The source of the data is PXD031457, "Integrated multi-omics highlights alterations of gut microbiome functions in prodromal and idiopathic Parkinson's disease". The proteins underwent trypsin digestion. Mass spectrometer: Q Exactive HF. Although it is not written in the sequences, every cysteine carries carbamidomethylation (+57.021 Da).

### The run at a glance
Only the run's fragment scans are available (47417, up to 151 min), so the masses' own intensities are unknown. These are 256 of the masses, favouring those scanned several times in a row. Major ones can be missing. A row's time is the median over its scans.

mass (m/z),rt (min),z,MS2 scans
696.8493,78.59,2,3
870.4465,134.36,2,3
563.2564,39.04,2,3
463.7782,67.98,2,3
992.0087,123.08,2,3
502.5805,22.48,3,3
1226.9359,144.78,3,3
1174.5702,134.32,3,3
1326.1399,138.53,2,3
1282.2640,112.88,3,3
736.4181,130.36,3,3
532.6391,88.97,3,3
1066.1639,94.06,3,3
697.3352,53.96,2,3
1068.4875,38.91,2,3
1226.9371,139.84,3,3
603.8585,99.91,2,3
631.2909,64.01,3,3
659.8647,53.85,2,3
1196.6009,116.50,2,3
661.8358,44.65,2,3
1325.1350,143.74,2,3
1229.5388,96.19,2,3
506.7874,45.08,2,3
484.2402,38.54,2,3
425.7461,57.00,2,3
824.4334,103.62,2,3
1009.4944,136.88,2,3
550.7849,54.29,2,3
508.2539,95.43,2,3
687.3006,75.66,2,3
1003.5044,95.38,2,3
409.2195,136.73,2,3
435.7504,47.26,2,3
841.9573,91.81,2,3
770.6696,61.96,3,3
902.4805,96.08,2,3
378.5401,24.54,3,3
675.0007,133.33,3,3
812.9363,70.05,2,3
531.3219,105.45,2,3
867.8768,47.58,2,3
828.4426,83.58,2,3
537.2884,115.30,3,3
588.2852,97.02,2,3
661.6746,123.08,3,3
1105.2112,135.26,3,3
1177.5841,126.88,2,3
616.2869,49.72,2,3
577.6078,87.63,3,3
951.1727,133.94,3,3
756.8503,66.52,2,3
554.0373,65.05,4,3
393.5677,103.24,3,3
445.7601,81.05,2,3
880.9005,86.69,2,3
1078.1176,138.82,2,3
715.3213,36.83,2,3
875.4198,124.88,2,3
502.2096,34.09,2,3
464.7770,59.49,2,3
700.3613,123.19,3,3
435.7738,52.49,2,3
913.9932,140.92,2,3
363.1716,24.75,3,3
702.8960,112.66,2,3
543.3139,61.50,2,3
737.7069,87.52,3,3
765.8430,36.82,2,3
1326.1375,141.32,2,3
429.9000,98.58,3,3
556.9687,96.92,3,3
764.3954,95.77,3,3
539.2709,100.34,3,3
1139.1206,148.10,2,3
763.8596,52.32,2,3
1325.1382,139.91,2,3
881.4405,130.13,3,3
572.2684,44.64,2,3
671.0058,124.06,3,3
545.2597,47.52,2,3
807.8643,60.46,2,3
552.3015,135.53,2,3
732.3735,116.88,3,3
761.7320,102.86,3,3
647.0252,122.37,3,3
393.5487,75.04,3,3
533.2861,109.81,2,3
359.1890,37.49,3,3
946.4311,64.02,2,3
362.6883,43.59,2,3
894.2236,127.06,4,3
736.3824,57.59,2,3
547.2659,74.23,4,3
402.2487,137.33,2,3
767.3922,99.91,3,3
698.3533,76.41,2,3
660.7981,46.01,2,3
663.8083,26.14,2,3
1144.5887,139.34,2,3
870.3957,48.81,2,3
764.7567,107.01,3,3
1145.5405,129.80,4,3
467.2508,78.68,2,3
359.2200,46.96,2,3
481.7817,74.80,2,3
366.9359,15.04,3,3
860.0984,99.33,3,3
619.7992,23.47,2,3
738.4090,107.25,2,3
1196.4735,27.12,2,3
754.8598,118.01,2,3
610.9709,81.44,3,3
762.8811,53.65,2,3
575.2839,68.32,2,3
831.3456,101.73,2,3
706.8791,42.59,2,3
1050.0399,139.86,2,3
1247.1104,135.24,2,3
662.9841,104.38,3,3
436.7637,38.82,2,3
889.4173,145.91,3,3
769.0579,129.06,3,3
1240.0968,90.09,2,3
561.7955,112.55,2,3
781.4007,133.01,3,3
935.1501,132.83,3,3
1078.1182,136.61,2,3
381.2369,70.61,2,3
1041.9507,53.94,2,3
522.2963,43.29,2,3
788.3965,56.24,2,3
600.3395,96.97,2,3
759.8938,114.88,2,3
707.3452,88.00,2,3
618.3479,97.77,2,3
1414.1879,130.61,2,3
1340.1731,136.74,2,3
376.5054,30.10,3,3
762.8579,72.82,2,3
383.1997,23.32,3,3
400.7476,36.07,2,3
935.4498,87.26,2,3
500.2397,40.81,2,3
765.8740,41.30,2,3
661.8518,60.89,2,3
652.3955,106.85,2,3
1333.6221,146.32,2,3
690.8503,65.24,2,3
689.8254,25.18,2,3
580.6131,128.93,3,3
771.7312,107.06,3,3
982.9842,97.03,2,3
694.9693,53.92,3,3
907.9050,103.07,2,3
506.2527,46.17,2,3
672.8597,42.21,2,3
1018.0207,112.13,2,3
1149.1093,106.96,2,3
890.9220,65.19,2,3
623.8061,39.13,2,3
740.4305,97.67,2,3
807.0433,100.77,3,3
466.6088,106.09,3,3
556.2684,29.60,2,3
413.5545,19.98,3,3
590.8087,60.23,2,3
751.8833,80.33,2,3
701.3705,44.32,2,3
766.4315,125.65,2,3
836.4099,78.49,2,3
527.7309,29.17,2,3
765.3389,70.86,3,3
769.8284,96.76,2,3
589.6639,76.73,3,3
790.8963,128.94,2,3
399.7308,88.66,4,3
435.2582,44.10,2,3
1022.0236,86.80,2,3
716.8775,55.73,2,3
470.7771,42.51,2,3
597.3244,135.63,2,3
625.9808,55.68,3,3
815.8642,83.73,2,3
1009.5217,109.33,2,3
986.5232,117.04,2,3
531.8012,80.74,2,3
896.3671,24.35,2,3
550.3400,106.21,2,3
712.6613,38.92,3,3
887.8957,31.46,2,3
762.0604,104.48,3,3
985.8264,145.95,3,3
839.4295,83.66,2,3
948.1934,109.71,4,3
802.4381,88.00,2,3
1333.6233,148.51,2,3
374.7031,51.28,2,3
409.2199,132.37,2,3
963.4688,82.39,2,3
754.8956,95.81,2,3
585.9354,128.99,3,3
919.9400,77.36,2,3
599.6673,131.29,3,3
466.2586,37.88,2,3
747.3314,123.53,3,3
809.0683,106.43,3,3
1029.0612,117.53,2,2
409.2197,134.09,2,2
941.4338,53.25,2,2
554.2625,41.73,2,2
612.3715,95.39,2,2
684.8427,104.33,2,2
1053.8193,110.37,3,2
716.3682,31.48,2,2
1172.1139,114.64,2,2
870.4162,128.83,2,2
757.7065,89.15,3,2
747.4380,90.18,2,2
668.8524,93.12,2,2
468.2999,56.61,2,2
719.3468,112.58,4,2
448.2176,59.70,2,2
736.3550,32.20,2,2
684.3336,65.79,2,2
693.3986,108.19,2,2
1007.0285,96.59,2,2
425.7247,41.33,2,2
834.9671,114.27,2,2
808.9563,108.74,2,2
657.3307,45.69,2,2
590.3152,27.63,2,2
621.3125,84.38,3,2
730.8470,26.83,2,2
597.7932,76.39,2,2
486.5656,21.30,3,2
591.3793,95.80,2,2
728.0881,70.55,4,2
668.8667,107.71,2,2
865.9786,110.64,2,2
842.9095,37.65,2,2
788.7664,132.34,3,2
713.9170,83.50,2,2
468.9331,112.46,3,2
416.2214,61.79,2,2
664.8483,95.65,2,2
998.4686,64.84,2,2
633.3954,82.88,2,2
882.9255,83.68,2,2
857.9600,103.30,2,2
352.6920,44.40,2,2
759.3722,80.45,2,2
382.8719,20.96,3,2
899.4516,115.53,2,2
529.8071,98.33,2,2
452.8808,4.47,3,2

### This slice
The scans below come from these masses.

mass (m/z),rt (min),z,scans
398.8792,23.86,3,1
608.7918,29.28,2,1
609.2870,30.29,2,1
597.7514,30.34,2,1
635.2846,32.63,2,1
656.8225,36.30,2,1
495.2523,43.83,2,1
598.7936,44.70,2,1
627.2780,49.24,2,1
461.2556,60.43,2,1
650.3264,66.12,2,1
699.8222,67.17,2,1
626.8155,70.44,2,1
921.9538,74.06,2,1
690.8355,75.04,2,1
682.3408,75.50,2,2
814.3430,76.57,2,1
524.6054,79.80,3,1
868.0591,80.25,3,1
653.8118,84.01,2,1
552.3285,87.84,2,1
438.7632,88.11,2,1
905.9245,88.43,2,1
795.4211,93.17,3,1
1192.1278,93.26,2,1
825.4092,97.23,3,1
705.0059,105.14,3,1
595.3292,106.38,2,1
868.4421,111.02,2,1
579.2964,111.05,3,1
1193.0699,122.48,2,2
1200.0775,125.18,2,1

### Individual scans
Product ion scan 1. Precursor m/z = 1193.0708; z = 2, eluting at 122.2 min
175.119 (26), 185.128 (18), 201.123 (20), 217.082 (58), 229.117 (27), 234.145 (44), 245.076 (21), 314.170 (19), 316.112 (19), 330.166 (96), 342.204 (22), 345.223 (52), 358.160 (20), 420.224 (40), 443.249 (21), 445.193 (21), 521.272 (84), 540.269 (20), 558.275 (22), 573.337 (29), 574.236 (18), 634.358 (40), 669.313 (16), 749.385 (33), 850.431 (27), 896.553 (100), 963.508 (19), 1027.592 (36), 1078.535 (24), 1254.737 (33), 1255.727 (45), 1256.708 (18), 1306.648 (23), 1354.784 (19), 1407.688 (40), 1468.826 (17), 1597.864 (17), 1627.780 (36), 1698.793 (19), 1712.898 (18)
Match: TDILDEAGYTIDDLTDITWSK, very high
Matched peaks: 234.15 -> y2 +SK; 420.22 -> y3 +W; 521.27 -> y4 +T; 634.36 -> y5 +I; 749.39 -> y6 +D; 850.43 -> y7 +T; 963.51 -> y8 +L; 1078.54 -> y9 +D; 1306.65 -> y11 +ID; 1407.69 -> y12 +T; 1627.78 -> y14 +GY; 217.08 -> b2 +TD; 330.17 -> b3 +I; 443.25 -> b4 +L; 558.28 -> b5 +D; 540.27 -> b5-H2O; 669.31 -> b6-H2O; 201.12 -> int DI-CO; 229.12 -> int DI; 245.08 -> int DE; 316.11 -> int DEA; 342.20 -> int DIL; 358.16 -> int LDE; 445.19 -> int TIDD

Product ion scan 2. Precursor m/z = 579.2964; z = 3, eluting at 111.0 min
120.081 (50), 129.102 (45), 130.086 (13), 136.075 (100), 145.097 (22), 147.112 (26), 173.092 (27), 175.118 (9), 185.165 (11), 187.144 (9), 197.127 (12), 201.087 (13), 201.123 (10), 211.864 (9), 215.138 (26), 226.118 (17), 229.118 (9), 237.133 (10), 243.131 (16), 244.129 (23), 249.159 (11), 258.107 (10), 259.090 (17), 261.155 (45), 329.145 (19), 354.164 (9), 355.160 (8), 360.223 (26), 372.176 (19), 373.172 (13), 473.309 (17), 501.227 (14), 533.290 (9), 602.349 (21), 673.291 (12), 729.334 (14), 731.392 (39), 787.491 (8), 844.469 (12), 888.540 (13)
Match: TAAEQIDYLEELVNK, very high
Matched peaks: 147.11 -> y1 +K; 261.16 -> y2 +N; 360.22 -> y3 +V; 473.31 -> y4 +L; 602.35 -> y5 +E; 731.39 -> y6 +E; 844.47 -> y7 +L; 173.09 -> b2 +TA; 244.13 -> b3 +A; 373.17 -> b4 +E; 501.23 -> b5 +Q; 729.33 -> b7 +ID; 129.10 -> y1-H2O; 130.09 -> y1-NH3; 226.12 -> b3-H2O; 355.16 -> b4-H2O; 145.10 -> a2; 201.09 -> int AE; 201.12 -> int ID-CO; 215.14 -> int LE-CO; 229.12 -> int ID; 243.13 -> int LE; 258.11 -> int EQ; 259.09 -> int EE; 329.15 -> int AEQ; 354.16 -> int LEE-H2O; 372.18 -> int LEE; 136.08 -> immonium Y

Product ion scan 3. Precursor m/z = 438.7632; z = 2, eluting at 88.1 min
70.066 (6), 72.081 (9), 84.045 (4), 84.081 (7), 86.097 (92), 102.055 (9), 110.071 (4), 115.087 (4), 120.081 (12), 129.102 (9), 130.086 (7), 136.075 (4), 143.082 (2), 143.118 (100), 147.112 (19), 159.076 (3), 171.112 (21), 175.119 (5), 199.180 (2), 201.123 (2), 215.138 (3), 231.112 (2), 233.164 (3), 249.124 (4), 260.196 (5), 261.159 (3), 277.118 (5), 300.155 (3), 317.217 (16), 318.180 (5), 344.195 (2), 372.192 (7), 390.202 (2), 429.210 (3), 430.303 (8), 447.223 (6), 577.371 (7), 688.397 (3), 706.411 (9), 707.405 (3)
Match: GLEFLGIK, high
Matched peaks: 147.11 -> y1 +K; 260.20 -> y2 +I; 317.22 -> y3 +G; 430.30 -> y4 +L; 577.37 -> y5 +F; 706.41 -> y6 +E; 171.11 -> b2 +GL; 300.16 -> b3 +E; 447.22 -> b4 +F; 129.10 -> y1-H2O; 130.09 -> y1-NH3; 688.40 -> y6-H2O; 429.21 -> b4-H2O; 143.12 -> a2; 233.16 -> int FL-CO; 249.12 -> int EF-CO; 261.16 -> int FL; 277.12 -> int EF; 318.18 -> int FLG; 372.19 -> int LEF-H2O; 390.20 -> int LEF; 84.05 -> immonium E-H2O; 84.08 -> immonium K-NH3; 86.10 -> immonium L/I; 102.06 -> immonium E; 120.08 -> immonium F

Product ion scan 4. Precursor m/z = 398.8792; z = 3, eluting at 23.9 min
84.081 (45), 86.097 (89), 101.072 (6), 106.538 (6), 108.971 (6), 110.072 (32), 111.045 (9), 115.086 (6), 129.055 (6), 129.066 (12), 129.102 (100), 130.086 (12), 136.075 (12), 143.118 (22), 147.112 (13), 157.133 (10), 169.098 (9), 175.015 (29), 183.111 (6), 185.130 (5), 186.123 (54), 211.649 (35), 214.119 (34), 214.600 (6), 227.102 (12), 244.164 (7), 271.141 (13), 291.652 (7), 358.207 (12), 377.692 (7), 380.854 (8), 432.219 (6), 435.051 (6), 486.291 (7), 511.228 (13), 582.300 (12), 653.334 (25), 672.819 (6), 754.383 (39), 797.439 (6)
Match: AGVNVTASHNPK, very high
Matched peaks: 147.11 -> y1 +K; 244.16 -> y2 +P; 358.21 -> y3 +N; 582.30 -> y5 +SH; 291.65 -> y5++; 653.33 -> y6 +A; 754.38 -> y7 +T; 377.69 -> y7++; 129.07 -> b2 +AG; 129.10 -> y1-H2O; 130.09 -> y1-NH3; 101.07 -> a2; 271.14 -> int GVN; 84.08 -> immonium K-NH3; 110.07 -> immonium H

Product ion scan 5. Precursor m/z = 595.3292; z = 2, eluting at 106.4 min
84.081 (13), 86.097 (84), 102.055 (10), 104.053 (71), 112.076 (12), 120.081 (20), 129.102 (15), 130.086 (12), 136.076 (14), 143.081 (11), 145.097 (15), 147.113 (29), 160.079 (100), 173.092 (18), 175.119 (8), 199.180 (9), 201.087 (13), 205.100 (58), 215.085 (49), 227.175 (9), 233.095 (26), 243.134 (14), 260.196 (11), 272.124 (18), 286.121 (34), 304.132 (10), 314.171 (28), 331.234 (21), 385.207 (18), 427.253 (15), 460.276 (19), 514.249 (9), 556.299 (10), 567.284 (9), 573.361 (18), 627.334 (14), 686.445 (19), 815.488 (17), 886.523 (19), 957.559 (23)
Match: MTAAEIIEAIK, very high
Matched peaks: 147.11 -> y1 +K; 260.20 -> y2 +I; 331.23 -> y3 +A; 460.28 -> y4 +E; 573.36 -> y5 +I; 686.45 -> y6 +I; 815.49 -> y7 +E; 886.52 -> y8 +A; 957.56 -> y9 +A; 233.10 -> b2 +MT; 304.13 -> b3 +A; 129.10 -> y1-H2O; 130.09 -> y1-NH3; 215.09 -> b2-H2O; 286.12 -> b3-H2O; 205.10 -> a2; 143.08 -> int AA; 145.10 -> int TA-CO; 173.09 -> int TA; 199.18 -> int II-CO; 201.09 -> int AE; 227.18 -> int II; 243.13 -> int EI; 272.12 -> int AAE; 314.17 -> int AEI; 385.21 -> int AAEI; 427.25 -> int AEII; 84.08 -> immonium K-NH3; 86.10 -> immonium L/I; 102.06 -> immonium E; 104.05 -> immonium M

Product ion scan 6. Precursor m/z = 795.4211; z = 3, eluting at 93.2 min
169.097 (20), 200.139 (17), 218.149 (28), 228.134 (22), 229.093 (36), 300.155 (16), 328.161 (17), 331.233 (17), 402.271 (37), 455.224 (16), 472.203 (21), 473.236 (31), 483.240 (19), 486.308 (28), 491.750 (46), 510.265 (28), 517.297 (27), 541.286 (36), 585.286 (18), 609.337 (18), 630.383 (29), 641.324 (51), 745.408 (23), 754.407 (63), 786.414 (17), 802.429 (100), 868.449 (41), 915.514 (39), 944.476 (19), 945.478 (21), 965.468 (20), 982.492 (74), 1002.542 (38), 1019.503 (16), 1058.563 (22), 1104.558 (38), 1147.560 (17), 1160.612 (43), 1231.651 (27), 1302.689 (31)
Match: KNETPAINNVAAGTSLGDIDALAK via the M+1 peak, very high
Matched peaks: 218.15 -> y2 +AK; 331.23 -> y3 +L; 402.27 -> y4 +A; 517.30 -> y5 +D; 630.38 -> y6 +I; 745.41 -> y7 +D; 802.43 -> y8 +G; 915.51 -> y9 +L; 1002.54 -> y10 +S; 1160.61 -> y12 +GT; 1231.65 -> y13 +A; 1302.69 -> y14 +A; 473.24 -> b4; 641.32 -> b6 +PA; 754.41 -> b7 +I; 868.45 -> b8 +N; 982.49 -> b9 +N; 491.75 -> b9++; 541.29 -> b10++ +V; 200.14 -> y2-H2O; 455.22 -> b4-H2O; 965.47 -> b9-NH3; 483.24 -> b9-NH3++; 169.10 -> int PA; 228.13 -> int IN; 229.09 -> int NN; 300.16 -> int IDA; 328.16 -> int NNV; 510.27 -> int PAINN; 609.34 -> int PAINNV

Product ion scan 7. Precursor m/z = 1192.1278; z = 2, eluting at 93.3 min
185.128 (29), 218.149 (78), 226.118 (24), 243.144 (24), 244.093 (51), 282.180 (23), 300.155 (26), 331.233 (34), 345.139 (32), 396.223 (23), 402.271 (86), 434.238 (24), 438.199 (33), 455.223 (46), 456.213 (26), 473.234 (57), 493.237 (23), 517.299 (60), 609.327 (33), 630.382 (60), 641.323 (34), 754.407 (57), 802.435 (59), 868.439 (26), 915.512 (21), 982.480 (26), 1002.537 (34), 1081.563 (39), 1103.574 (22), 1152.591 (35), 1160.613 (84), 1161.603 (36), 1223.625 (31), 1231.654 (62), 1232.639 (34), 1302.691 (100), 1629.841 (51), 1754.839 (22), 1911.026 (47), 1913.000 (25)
Match: KNETPAINNVAAGTSLGDIDALAK, very high
Matched peaks: 218.15 -> y2 +AK; 331.23 -> y3 +L; 402.27 -> y4 +A; 517.30 -> y5 +D; 630.38 -> y6 +I; 802.44 -> y8 +GD; 915.51 -> y9 +L; 1002.54 -> y10 +S; 1103.57 -> y11 +T; 1160.61 -> y12 +G; 1231.65 -> y13 +A; 1302.69 -> y14 +A; 1629.84 -> y17 +NNV; 1911.03 -> y20 +PAI; 243.14 -> b2 +KN; 473.23 -> b4 +ET; 641.32 -> b6 +PA; 754.41 -> b7 +I; 868.44 -> b8 +N; 982.48 -> b9 +N; 1081.56 -> b10 +V; 1152.59 -> b11 +A; 1223.63 -> b12 +A; 226.12 -> b2-NH3; 455.22 -> b4-H2O; 456.21 -> b4-NH3; 185.13 -> int AI; 244.09 -> int NE; 282.18 -> int PAI; 300.16 -> int IDA; 345.14 -> int NET; 396.22 -> int PAIN

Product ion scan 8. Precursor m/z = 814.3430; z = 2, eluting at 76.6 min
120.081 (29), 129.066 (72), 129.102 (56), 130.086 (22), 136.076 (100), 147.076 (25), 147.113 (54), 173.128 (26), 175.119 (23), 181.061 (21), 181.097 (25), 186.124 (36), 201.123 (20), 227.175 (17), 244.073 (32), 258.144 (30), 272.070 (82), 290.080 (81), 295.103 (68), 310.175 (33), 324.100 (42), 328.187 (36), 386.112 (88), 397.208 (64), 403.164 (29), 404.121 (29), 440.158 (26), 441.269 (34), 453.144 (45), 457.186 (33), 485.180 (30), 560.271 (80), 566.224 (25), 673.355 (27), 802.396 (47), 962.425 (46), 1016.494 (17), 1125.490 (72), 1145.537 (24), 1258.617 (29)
Match: ECNVYCEIYSYK, very high
Matched peaks: 147.11 -> y1 +K; 310.18 -> y2 +Y; 397.21 -> y3 +S; 560.27 -> y4 +Y; 673.36 -> y5 +I; 802.40 -> y6 +E; 962.43 -> y7 +C; 1125.49 -> y8 +Y; 290.08 -> b2 +EC; 404.12 -> b3 +N; 129.10 -> y1-H2O; 130.09 -> y1-NH3; 272.07 -> b2-H2O; 386.11 -> b3-H2O; 485.18 -> b4-H2O; 324.10 -> int YC; 403.16 -> int CEI; 453.14 -> int YCE; 566.22 -> int YCEI; 136.08 -> immonium Y

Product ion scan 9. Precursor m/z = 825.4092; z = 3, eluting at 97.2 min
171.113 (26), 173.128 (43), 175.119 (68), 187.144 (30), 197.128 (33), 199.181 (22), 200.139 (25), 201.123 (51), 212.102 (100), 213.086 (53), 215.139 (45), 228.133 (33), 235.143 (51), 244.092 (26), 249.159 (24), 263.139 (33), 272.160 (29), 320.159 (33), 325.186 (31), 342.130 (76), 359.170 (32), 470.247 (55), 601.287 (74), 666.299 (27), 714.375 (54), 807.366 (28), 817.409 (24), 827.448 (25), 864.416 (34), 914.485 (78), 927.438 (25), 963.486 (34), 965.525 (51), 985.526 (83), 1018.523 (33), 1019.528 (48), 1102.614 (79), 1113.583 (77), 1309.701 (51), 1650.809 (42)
Match: VYGYNNIPDEPVQASLIMGTHR, very high
Matched peaks: 175.12 -> y1 +R; 470.25 -> y4 +GTH; 601.29 -> y5 +M; 714.38 -> y6 +I; 827.45 -> y7 +L; 914.49 -> y8 +S; 985.53 -> y9 +A; 1113.58 -> y10 +Q; 1309.70 -> y12 +PV; 1650.81 -> y15 +PDE; 263.14 -> b2 +VY; 320.16 -> b3 +G; 817.41 -> y15-NH3++; 807.37 -> b7-NH3; 235.14 -> a2; 173.13 -> int SL-CO; 197.13 -> int PV; 200.14 -> int NI-CO; 201.12 -> int SL; 213.09 -> int PD; 228.13 -> int NI; 272.16 -> int ASL; 325.19 -> int NIP; 342.13 -> int PDE

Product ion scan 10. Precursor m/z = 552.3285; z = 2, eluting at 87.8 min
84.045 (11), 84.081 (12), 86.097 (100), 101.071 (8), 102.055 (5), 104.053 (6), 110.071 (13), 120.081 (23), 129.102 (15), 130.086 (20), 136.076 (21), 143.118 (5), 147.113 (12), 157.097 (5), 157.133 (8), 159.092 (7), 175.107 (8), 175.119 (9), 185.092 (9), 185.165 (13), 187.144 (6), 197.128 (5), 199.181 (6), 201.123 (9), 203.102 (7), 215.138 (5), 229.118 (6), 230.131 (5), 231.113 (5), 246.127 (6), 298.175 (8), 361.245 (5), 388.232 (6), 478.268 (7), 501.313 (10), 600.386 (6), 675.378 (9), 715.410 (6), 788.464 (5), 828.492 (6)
Match: TTLLWQTLK, high
Matched peaks: 147.11 -> y1 +K; 361.25 -> y3 +TL; 675.38 -> y5 +WQ; 788.46 -> y6 +L; 203.10 -> b2 +TT; 129.10 -> y1-H2O; 130.09 -> y1-NH3; 185.09 -> b2-H2O; 298.18 -> b3-H2O; 175.11 -> a2; 187.14 -> int TL-CO; 197.13 -> int TL-H2O; 215.14 -> int TL; 84.05 -> immonium Q-NH3; 84.08 -> immonium K-NH3; 86.10 -> immonium L/I; 101.07 -> immonium Q; 159.09 -> immonium W

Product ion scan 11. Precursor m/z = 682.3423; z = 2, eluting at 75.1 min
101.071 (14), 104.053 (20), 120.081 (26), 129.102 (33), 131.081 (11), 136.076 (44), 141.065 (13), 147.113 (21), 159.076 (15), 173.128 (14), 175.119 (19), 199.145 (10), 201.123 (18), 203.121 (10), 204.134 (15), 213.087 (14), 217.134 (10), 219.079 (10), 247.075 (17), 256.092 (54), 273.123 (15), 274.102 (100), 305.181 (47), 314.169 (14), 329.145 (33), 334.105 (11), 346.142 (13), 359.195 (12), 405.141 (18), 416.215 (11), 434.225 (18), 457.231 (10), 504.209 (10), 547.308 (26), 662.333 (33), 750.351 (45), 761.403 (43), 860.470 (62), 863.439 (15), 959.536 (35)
Match: ASDMVVVDLETGK, very high
Matched peaks: 147.11 -> y1 +K; 204.13 -> y2 +G; 305.18 -> y3 +T; 434.23 -> y4 +E; 547.31 -> y5 +L; 662.33 -> y6 +D; 761.40 -> y7 +V; 860.47 -> y8 +V; 959.54 -> y9 +V; 159.08 -> b2 +AS; 274.10 -> b3 +D; 405.14 -> b4 +M; 504.21 -> b5 +V; 129.10 -> y1-H2O; 416.22 -> y4-H2O; 141.07 -> b2-H2O; 256.09 -> b3-H2O; 131.08 -> a2; 199.15 -> int VV; 219.08 -> int DM-CO; 247.08 -> int DM; 314.17 -> int VVD; 334.11 -> int SDM; 346.14 -> int DMV; 457.23 -> int VDLE; 104.05 -> immonium M

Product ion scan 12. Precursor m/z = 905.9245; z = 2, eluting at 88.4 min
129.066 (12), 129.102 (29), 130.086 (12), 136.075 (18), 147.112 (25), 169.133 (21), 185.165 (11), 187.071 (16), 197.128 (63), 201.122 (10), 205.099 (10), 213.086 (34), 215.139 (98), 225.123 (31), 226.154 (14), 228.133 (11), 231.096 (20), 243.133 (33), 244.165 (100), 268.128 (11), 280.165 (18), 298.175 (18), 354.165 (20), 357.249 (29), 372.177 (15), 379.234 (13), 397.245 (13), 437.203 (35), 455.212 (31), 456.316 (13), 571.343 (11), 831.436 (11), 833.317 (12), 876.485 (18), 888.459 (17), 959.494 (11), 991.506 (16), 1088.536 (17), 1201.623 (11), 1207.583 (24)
Match: Q[+0.9840]IETMSEDGTFDVLPK, very high
Matched peaks: 147.11 -> y1 +K; 244.17 -> y2 +P; 357.25 -> y3 +L; 456.32 -> y4 +V; 571.34 -> y5 +D; 876.49 -> y8 +GTF; 991.51 -> y9 +D; 1207.58 -> y11 +SE; 243.13 -> b2 +Q[+0.9840]I; 372.18 -> b3 +E; 129.10 -> y1-H2O; 130.09 -> y1-NH3; 226.15 -> y2-H2O; 225.12 -> b2-H2O; 354.17 -> b3-H2O; 455.21 -> b4-H2O; 215.14 -> a2; 213.09 -> int ET-H2O; 231.10 -> int ET

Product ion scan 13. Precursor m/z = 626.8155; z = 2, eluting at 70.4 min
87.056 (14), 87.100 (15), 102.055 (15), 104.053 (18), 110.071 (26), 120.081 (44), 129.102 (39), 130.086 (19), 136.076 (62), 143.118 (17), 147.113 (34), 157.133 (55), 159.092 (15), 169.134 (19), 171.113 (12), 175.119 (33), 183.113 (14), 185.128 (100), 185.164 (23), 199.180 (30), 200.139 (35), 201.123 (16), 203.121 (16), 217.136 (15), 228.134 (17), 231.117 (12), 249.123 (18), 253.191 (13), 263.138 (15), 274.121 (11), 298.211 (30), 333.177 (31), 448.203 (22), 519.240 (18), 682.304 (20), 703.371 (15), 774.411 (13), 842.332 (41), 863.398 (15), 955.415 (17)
Match: IALICYADGEK, very high
Matched peaks: 147.11 -> y1 +K; 333.18 -> y3 +GE; 448.20 -> y4 +D; 519.24 -> y5 +A; 682.30 -> y6 +Y; 842.33 -> y7 +C; 955.42 -> y8 +I; 185.13 -> b2 +IA; 298.21 -> b3 +L; 129.10 -> y1-H2O; 130.09 -> y1-NH3; 157.13 -> a2; 274.12 -> int IC; 102.06 -> immonium E; 136.08 -> immonium Y

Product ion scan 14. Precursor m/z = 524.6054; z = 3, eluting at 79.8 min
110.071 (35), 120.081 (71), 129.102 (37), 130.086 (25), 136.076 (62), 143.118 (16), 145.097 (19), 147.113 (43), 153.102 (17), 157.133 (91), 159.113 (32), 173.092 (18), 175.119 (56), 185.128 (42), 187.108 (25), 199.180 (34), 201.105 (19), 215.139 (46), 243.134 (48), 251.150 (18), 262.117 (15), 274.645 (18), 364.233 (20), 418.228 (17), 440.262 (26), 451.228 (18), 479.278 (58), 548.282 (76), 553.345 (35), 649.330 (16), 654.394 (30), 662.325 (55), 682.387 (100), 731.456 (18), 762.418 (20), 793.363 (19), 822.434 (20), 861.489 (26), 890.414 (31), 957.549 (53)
Match: RPVSLEPMNPFER, very high
Matched peaks: 175.12 -> y1 +R; 451.23 -> y3 +FE; 548.28 -> y4 +P; 274.65 -> y4++; 662.33 -> y5 +N; 793.36 -> y6 +M; 890.41 -> y7 +P; 440.26 -> b4; 553.35 -> b5 +L; 682.39 -> b6 +E; 762.42 -> b7-NH3; 654.39 -> a6; 120.08 -> immonium F

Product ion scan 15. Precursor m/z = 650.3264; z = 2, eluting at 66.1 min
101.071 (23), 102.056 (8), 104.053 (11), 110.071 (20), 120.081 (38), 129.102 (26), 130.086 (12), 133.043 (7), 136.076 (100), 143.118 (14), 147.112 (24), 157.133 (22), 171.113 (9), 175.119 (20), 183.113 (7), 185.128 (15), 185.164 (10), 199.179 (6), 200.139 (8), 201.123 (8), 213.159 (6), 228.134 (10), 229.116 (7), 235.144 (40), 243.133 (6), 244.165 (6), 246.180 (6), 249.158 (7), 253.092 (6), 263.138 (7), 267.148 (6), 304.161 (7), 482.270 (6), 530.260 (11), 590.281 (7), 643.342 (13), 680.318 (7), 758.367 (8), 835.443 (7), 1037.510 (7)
Match: LAEDLDLPEER, very high
Matched peaks: 175.12 -> y1 +R; 304.16 -> y2 +E; 530.26 -> y4 +PE; 643.34 -> y5 +L; 758.37 -> y6 +D; 185.13 -> b2 +LA; 157.13 -> a2; 102.06 -> immonium E

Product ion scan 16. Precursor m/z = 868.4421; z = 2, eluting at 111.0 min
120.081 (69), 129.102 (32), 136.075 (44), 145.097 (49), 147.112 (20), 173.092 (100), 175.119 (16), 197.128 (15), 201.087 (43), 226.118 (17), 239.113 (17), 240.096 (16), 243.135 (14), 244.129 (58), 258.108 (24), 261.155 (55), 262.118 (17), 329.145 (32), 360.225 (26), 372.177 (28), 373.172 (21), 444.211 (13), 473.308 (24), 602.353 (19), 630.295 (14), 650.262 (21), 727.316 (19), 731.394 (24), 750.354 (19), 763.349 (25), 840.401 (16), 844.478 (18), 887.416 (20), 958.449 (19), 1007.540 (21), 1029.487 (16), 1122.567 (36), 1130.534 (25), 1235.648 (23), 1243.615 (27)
Same neutral mass as scan 2, at another charge and at about the same time. Recurring here: that scan's b4, y1, y2, y3, y4, y5, y6 and y7.
Match: TAAEQIDYLEELVNK, very high
Matched peaks: 147.11 -> y1 +K; 261.16 -> y2 +N; 360.23 -> y3 +V; 473.31 -> y4 +L; 602.35 -> y5 +E; 731.39 -> y6 +E; 844.48 -> y7 +L; 1007.54 -> y8 +Y; 1122.57 -> y9 +D; 1235.65 -> y10 +I; 173.09 -> b2 +TA; 244.13 -> b3 +A; 373.17 -> b4 +E; 129.10 -> y1-H2O; 226.12 -> b3-H2O; 145.10 -> a2; 201.09 -> int AE; 240.10 -> int EQ-H2O; 243.14 -> int LE; 258.11 -> int EQ; 329.15 -> int AEQ; 372.18 -> int LEE; 136.08 -> immonium Y

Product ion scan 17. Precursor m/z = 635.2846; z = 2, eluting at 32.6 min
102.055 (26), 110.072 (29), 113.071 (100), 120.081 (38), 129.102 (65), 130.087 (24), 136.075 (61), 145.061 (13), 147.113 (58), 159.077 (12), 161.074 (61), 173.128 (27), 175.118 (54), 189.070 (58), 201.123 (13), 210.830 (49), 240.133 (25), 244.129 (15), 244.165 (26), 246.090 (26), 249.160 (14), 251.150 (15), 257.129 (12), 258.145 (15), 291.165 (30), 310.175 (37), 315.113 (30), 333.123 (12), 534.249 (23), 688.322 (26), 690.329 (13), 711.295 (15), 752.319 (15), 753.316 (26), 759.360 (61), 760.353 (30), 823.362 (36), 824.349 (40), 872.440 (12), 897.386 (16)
Match: GMGSIAAM[+15.9949]ENGSK via the M+1 peak, very high
Matched peaks: 147.11 -> y1 +K; 291.17 -> y3 +GS; 534.25 -> y5 +EN; 752.32 -> y7 +AM[+15.9949]; 823.36 -> y8 +A; 189.07 -> b2 +GM; 246.09 -> b3 +G; 333.12 -> b4 +S; 129.10 -> y1-H2O; 130.09 -> y1-NH3; 688.32 -> y7-CH4SO; 759.36 -> y8-CH4SO; 872.44 -> y9-CH4SO; 315.11 -> b4-H2O; 161.07 -> a2; 240.13 -> int GSI-H2O; 258.15 -> int GSI; 102.06 -> immonium E; 753.32 -> y7 isotope

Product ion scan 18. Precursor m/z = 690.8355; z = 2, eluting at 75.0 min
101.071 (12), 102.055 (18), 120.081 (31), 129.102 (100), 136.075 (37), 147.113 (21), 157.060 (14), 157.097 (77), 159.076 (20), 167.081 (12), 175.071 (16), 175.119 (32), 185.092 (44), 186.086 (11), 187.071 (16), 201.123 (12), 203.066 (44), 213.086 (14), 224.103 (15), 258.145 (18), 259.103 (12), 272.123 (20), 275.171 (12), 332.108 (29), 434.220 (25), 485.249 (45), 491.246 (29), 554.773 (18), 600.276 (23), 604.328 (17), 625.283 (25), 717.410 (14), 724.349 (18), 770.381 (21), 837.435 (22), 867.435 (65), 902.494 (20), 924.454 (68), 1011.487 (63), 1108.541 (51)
Match: SDEFGQLLSEQK, very high
Matched peaks: 147.11 -> y1 +K; 275.17 -> y2 +Q; 491.25 -> y4 +SE; 604.33 -> y5 +L; 717.41 -> y6 +L; 902.49 -> y8 +GQ; 203.07 -> b2 +SD; 332.11 -> b3 +E; 129.10 -> y1-H2O; 258.15 -> y2-NH3; 175.07 -> a2; 101.07 -> immonium Q; 102.06 -> immonium E; 120.08 -> immonium F

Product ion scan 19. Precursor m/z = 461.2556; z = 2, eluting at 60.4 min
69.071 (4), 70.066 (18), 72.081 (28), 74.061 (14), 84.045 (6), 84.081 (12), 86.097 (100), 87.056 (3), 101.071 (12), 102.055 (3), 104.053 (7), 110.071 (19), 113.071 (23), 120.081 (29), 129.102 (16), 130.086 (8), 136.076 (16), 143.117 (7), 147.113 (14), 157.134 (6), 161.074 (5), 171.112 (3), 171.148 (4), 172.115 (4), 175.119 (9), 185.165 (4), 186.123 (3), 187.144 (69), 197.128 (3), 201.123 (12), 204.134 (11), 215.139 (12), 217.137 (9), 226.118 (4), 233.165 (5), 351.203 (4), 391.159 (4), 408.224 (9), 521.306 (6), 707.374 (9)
Match: TLGEIGFGK, very high
Matched peaks: 147.11 -> y1 +K; 204.13 -> y2 +G; 351.20 -> y3 +F; 408.22 -> y4 +G; 521.31 -> y5 +I; 707.37 -> y7 +GE; 215.14 -> b2 +TL; 129.10 -> y1-H2O; 130.09 -> y1-NH3; 186.12 -> y2-H2O; 197.13 -> b2-H2O; 74.06 -> a1; 187.14 -> a2; 143.12 -> int LG-CO; 171.11 -> int LG; 84.05 -> immonium E-H2O; 84.08 -> immonium K-NH3; 86.10 -> immonium L/I; 102.06 -> immonium E; 120.08 -> immonium F

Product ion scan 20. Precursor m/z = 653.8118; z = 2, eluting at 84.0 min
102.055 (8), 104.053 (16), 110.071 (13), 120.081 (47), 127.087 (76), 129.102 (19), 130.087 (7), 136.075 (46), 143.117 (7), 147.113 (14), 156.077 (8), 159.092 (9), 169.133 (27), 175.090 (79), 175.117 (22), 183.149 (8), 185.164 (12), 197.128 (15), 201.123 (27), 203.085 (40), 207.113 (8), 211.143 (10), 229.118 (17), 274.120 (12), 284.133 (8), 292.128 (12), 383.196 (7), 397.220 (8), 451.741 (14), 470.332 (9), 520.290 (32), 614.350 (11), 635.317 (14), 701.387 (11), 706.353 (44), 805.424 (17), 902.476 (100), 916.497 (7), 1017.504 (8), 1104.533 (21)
Match: AMSDPVADMLTR, very high
Matched peaks: 175.12 -> y1 +R; 520.29 -> y4 +MLT; 635.32 -> y5 +D; 706.35 -> y6 +A; 805.42 -> y7 +V; 902.48 -> y8 +P; 451.74 -> y8++; 1017.50 -> y9 +D; 1104.53 -> y10 +S; 203.09 -> b2 +AM; 175.09 -> a2; 169.13 -> int PV-CO; 197.13 -> int PV; 104.05 -> immonium M

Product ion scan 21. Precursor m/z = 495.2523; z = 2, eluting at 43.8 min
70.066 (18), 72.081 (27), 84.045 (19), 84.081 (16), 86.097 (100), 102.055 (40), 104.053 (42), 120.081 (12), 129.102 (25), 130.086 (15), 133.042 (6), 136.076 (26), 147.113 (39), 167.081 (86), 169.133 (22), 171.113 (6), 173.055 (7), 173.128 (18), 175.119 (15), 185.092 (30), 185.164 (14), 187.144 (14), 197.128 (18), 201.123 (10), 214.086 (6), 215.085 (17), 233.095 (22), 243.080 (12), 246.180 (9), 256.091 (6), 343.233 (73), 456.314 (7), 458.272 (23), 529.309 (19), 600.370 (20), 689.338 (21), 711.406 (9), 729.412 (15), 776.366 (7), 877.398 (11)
Match: EMEGSLPVK, very high
Matched peaks: 147.11 -> y1 +K; 246.18 -> y2 +V; 343.23 -> y3 +P; 456.31 -> y4 +L; 600.37 -> y6 +GS; 729.41 -> y7 +E; 129.10 -> y1-H2O; 130.09 -> y1-NH3; 711.41 -> y7-H2O; 243.08 -> b2-H2O; 102.06 -> a1; 233.10 -> a2; 169.13 -> int PV-CO; 173.13 -> int SL-CO; 197.13 -> int PV; 201.12 -> int SL; 70.07 -> immonium P; 72.08 -> immonium V; 84.05 -> immonium E-H2O; 84.08 -> immonium K-NH3; 86.10 -> immonium L/I; 104.05 -> immonium M

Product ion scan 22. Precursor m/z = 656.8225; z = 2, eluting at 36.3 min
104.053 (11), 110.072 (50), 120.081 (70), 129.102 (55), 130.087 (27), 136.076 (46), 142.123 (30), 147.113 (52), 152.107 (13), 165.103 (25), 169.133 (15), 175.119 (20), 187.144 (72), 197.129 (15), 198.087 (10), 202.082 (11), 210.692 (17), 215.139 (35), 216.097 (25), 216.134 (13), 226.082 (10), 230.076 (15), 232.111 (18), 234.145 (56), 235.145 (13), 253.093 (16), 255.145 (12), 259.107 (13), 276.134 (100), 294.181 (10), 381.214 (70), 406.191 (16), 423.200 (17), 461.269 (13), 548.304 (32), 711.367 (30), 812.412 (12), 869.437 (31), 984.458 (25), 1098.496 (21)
Match: LTNDGTYSNLSK, very high
Matched peaks: 147.11 -> y1 +K; 234.15 -> y2 +S; 461.27 -> y4 +NL; 548.30 -> y5 +S; 711.37 -> y6 +Y; 812.41 -> y7 +T; 869.44 -> y8 +G; 984.46 -> y9 +D; 1098.50 -> y10 +N; 215.14 -> b2 +LT; 129.10 -> y1-H2O; 130.09 -> y1-NH3; 216.13 -> y2-H2O; 197.13 -> b2-H2O; 187.14 -> a2; 198.09 -> int TN-H2O; 202.08 -> int SN; 216.10 -> int TN; 230.08 -> int ND; 136.08 -> immonium Y

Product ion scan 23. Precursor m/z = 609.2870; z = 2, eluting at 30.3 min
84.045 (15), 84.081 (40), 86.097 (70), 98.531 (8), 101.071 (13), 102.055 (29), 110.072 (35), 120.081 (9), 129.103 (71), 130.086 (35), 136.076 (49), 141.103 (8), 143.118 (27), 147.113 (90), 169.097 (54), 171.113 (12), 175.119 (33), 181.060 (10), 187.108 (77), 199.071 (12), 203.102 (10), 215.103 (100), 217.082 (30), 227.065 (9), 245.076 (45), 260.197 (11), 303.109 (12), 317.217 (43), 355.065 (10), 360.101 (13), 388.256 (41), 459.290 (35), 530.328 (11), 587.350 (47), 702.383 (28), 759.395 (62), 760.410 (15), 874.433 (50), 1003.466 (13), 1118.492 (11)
Match: VDEDGN[+0.9840]GAAAGLK, very high
Matched peaks: 147.11 -> y1 +K; 260.20 -> y2 +L; 317.22 -> y3 +G; 388.26 -> y4 +A; 459.29 -> y5 +A; 530.33 -> y6 +A; 587.35 -> y7 +G; 702.38 -> y8 +N[+0.9840]; 759.40 -> y9 +G; 874.43 -> y10 +D; 1003.47 -> y11 +E; 1118.49 -> y12 +D; 215.10 -> b2 +VD; 129.10 -> y1-H2O; 130.09 -> y1-NH3; 187.11 -> a2; 143.12 -> int GL-CO; 171.11 -> int GL; 217.08 -> int DE-CO; 227.07 -> int DE-H2O; 245.08 -> int DE; 360.10 -> int DED; 84.05 -> immonium E-H2O; 84.08 -> immonium K-NH3; 86.10 -> immonium L/I; 102.06 -> immonium E

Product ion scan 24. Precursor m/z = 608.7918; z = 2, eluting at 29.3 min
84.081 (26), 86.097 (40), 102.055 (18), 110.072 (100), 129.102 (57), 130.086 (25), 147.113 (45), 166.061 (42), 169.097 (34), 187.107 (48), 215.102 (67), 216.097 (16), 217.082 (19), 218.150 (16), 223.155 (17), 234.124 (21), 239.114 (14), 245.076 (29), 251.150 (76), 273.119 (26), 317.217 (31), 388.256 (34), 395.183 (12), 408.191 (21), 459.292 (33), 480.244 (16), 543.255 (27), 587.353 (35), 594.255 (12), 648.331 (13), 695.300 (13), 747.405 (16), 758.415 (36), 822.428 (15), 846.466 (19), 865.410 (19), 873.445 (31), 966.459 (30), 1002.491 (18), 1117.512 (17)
Against scan 23, the neutral mass is about 0.99 Da lighter. The peaks in common include scan 23's b2, y1, y3, y4, y5 and y7. Shifted by that mass: that scan's y9 to 758.42, y10 to 873.45, y11 to 1002.49, y12 to 1117.51.
Match: VDEDGNGAAAGLK, very high
Matched peaks: 147.11 -> y1 +K; 317.22 -> y3 +GL; 388.26 -> y4 +A; 459.29 -> y5 +A; 587.35 -> y7 +GA; 758.42 -> y9 +GN; 873.45 -> y10 +D; 1002.49 -> y11 +E; 1117.51 -> y12 +D; 215.10 -> b2 +VD; 129.10 -> y1-H2O; 130.09 -> y1-NH3; 187.11 -> a2; 84.08 -> immonium K-NH3; 86.10 -> immonium L/I; 102.06 -> immonium E

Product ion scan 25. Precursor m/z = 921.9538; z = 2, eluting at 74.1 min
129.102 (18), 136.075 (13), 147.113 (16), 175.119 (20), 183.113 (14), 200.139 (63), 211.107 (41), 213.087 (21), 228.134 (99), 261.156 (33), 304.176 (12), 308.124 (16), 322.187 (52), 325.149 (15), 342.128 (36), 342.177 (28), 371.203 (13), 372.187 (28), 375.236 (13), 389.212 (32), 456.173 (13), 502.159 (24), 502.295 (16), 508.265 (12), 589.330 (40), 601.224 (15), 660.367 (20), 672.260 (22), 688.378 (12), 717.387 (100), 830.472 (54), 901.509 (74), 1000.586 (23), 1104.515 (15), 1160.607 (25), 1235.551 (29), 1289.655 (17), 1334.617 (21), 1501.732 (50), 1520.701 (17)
Match: NLNPDECVALGASIQGGK, very high
Matched peaks: 147.11 -> y1 +K; 261.16 -> y3 +GG; 389.21 -> y4 +Q; 502.30 -> y5 +I; 589.33 -> y6 +S; 660.37 -> y7 +A; 717.39 -> y8 +G; 830.47 -> y9 +L; 901.51 -> y10 +A; 1000.59 -> y11 +V; 1160.61 -> y12 +C; 1289.66 -> y13 +E; 1501.73 -> y15 +PD; 228.13 -> b2 +NL; 342.18 -> b3 +N; 129.10 -> y1-H2O; 371.20 -> y4-H2O; 372.19 -> y4-NH3; 211.11 -> b2-NH3; 325.15 -> b3-NH3; 200.14 -> a2; 213.09 -> int PD; 342.13 -> int PDE; 456.17 -> int NPDE; 502.16 -> int PDEC; 601.22 -> int PDECV; 672.26 -> int PDECVA

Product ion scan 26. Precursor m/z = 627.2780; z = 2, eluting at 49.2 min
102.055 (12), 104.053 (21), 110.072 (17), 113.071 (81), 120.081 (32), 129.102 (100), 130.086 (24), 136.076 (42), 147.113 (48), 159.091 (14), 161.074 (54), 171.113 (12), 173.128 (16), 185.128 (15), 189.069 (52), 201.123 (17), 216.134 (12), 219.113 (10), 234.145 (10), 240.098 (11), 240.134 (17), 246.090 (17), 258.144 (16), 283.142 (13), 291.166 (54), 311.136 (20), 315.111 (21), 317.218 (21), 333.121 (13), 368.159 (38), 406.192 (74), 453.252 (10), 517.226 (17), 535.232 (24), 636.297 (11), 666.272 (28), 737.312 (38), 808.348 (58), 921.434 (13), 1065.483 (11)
Match: GMGSIAAMEN[+0.9840]GSK, very high
Matched peaks: 147.11 -> y1 +K; 234.15 -> y2 +S; 291.17 -> y3 +G; 406.19 -> y4 +N[+0.9840]; 535.23 -> y5 +E; 666.27 -> y6 +M; 737.31 -> y7 +A; 808.35 -> y8 +A; 921.43 -> y9 +I; 1065.48 -> y11 +GS; 189.07 -> b2 +GM; 246.09 -> b3 +G; 333.12 -> b4 +S; 129.10 -> y1-H2O; 130.09 -> y1-NH3; 216.13 -> y2-H2O; 517.23 -> y5-H2O; 315.11 -> b4-H2O; 161.07 -> a2; 173.13 -> int SI-CO; 185.13 -> int IA; 201.12 -> int SI; 240.13 -> int GSI-H2O; 258.14 -> int GSI; 102.06 -> immonium E; 104.05 -> immonium M

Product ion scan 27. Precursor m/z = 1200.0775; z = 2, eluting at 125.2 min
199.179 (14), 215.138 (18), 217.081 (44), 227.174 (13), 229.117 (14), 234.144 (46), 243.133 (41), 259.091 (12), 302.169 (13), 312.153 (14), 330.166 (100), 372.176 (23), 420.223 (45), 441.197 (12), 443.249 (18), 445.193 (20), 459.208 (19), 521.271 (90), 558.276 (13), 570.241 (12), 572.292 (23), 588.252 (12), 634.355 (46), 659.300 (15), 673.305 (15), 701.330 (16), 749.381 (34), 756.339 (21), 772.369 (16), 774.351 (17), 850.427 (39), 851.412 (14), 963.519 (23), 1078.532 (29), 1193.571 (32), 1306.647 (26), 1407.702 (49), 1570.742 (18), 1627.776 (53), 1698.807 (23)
Match: unassigned

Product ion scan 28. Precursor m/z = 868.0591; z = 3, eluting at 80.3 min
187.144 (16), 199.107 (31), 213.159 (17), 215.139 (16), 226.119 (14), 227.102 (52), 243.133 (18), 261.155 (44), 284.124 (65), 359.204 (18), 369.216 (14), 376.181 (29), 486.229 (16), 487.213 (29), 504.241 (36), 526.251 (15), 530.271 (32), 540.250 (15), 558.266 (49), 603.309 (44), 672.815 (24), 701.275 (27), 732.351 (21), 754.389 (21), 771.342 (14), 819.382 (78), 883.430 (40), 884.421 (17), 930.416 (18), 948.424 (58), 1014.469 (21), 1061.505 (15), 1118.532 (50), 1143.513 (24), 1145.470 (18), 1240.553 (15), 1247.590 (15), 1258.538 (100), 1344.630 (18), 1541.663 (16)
Match: LGYSHPVEMEDPEGLESEVQDNK, very high
Matched peaks: 261.16 -> y2 +NK; 376.18 -> y3 +D; 504.24 -> y4 +Q; 603.31 -> y5 +V; 732.35 -> y6 +E; 819.38 -> y7 +S; 948.42 -> y8 +E; 1061.51 -> y9 +L; 1118.53 -> y10 +G; 1344.63 -> y12 +PE; 672.82 -> y12++; 558.27 -> b5; 754.39 -> b7 +PV; 883.43 -> b8 +E; 1014.47 -> b9 +M; 1143.51 -> b10 +E; 1258.54 -> b11 +D; 1541.66 -> b14 +PEG; 486.23 -> y4-H2O; 487.21 -> y4-NH3; 930.42 -> y8-H2O; 540.25 -> b5-H2O; 530.27 -> a5; 199.11 -> int PE-CO; 215.14 -> int LE-CO; 227.10 -> int PE; 243.13 -> int LE; 284.12 -> int PEG; 526.25 -> int PEGLE; 701.28 -> int PVEMED

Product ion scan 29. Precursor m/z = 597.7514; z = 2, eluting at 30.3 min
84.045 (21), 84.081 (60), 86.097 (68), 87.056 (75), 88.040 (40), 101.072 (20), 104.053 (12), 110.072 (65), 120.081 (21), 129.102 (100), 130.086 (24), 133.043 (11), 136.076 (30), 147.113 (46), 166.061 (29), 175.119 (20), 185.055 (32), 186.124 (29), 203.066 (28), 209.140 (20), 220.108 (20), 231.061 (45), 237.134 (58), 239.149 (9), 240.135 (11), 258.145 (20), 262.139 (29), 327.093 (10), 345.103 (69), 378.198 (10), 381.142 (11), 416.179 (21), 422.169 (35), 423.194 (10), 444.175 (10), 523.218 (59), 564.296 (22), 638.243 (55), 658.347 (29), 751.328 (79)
Match: DDNVIDTCDK, very high
Matched peaks: 147.11 -> y1 +K; 262.14 -> y2 +D; 422.17 -> y3 +C; 523.22 -> y4 +T; 638.24 -> y5 +D; 751.33 -> y6 +I; 231.06 -> b2 +DD; 345.10 -> b3 +N; 444.18 -> b4 +V; 129.10 -> y1-H2O; 130.09 -> y1-NH3; 327.09 -> b3-H2O; 88.04 -> a1; 203.07 -> a2; 416.18 -> a4; 84.08 -> immonium K-NH3; 86.10 -> immonium L/I; 87.06 -> immonium N; 133.04 -> immonium C(cam)

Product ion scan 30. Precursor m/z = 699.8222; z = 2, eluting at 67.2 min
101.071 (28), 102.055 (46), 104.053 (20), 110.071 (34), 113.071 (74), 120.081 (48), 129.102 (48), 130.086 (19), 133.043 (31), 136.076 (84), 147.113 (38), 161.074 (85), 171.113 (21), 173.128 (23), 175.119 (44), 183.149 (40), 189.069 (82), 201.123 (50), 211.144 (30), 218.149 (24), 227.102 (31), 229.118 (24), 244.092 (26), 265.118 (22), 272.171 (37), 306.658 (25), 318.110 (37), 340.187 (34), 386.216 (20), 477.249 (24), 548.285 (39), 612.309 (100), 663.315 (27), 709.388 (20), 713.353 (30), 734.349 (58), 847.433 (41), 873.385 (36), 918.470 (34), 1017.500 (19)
Match: GMEYALADACVAK, very high
Matched peaks: 147.11 -> y1 +K; 218.15 -> y2 +A; 477.25 -> y4 +CV; 548.29 -> y5 +A; 663.32 -> y6 +D; 734.35 -> y7 +A; 847.43 -> y8 +L; 918.47 -> y9 +A; 189.07 -> b2 +GM; 318.11 -> b3 +E; 129.10 -> y1-H2O; 130.09 -> y1-NH3; 201.12 -> y2-NH3; 161.07 -> a2; 171.11 -> int VA; 102.06 -> immonium E; 104.05 -> immonium M; 133.04 -> immonium C(cam); 136.08 -> immonium Y

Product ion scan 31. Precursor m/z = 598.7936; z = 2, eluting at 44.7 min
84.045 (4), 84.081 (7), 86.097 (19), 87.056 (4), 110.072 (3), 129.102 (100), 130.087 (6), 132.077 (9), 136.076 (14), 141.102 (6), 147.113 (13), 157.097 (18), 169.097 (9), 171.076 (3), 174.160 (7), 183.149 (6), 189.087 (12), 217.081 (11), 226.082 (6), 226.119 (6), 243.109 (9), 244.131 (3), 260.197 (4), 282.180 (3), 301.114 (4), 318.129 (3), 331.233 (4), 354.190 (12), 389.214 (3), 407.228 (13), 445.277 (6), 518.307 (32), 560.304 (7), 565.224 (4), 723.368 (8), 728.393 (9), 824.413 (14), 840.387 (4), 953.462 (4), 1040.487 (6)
Match: GVSETYDNALK, very high
Matched peaks: 147.11 -> y1 +K; 260.20 -> y2 +L; 331.23 -> y3 +A; 445.28 -> y4 +N; 560.30 -> y5 +D; 723.37 -> y6 +Y; 824.41 -> y7 +T; 953.46 -> y8 +E; 1040.49 -> y9 +S; 157.10 -> b2 +GV; 244.13 -> b3 +S; 130.09 -> y1-NH3; 226.12 -> b3-H2O; 129.10 -> a2; 189.09 -> int SE-CO; 217.08 -> int SE; 301.11 -> int DNA; 318.13 -> int SET; 84.05 -> immonium E-H2O; 84.08 -> immonium K-NH3; 86.10 -> immonium L/I; 87.06 -> immonium N; 136.08 -> immonium Y

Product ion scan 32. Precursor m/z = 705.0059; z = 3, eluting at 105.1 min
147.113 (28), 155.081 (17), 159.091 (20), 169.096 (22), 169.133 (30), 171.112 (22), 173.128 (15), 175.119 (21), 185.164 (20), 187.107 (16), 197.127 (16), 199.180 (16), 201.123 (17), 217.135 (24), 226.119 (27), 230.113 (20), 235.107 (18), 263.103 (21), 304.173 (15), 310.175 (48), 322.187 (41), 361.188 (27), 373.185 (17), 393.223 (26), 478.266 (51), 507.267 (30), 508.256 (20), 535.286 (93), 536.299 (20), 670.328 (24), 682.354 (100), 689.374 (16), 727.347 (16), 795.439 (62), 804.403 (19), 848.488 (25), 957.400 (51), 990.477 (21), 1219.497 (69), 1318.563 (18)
Match: AIHANYGDDFDVLFGPAYK, very high
Matched peaks: 147.11 -> y1 +K; 310.18 -> y2 +Y; 478.27 -> y4 +PA; 535.29 -> y5 +G; 682.35 -> y6 +F; 795.44 -> y7 +L; 322.19 -> b3 +AIH; 393.22 -> b4 +A; 507.27 -> b5 +N; 670.33 -> b6 +Y; 727.35 -> b7 +G; 957.40 -> b9 +DD; 1219.50 -> b11 +FD; 1318.56 -> b12 +V; 304.17 -> b3-H2O; 155.08 -> int GP; 169.10 -> int PA; 226.12 -> int GPA; 235.11 -> int AY; 263.10 -> int DF; 373.19 -> int FGPA

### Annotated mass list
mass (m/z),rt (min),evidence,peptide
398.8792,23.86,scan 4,AGVNVTASHNPK
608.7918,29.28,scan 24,VDEDGNGAAAGLK
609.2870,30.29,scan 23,VDEDGN[+0.9840]GAAAGLK
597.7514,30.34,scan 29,DDNVIDTCDK
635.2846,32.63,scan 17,GMGSIAAM[+15.9949]ENGSK via the M+1 peak
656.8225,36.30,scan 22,LTNDGTYSNLSK
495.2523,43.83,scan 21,EMEGSLPVK
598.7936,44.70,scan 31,GVSETYDNALK
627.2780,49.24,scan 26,GMGSIAAMEN[+0.9840]GSK
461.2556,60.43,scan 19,TLGEIGFGK
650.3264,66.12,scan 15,LAEDLDLPEER
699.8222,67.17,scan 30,GMEYALADACVAK
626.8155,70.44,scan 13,IALICYADGEK
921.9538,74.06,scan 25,NLNPDECVALGASIQGGK
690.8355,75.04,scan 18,SDEFGQLLSEQK
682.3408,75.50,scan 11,ASDMVVVDLETGK
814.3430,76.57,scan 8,ECNVYCEIYSYK
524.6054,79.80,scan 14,RPVSLEPMNPFER
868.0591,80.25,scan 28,LGYSHPVEMEDPEGLESEVQDNK
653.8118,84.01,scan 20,AMSDPVADMLTR
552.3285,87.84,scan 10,TTLLWQTLK
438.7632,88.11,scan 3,GLEFLGIK
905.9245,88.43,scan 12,Q[+0.9840]IETMSEDGTFDVLPK
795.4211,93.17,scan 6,KNETPAINNVAAGTSLGDIDALAK via the M+1 peak
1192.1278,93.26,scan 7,KNETPAINNVAAGTSLGDIDALAK
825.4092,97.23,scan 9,VYGYNNIPDEPVQASLIMGTHR
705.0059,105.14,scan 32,AIHANYGDDFDVLFGPAYK
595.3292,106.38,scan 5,MTAAEIIEAIK
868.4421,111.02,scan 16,TAAEQIDYLEELVNK
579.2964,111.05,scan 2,TAAEQIDYLEELVNK
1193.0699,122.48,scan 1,TDILDEAGYTIDDLTDITWSK
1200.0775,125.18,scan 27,no label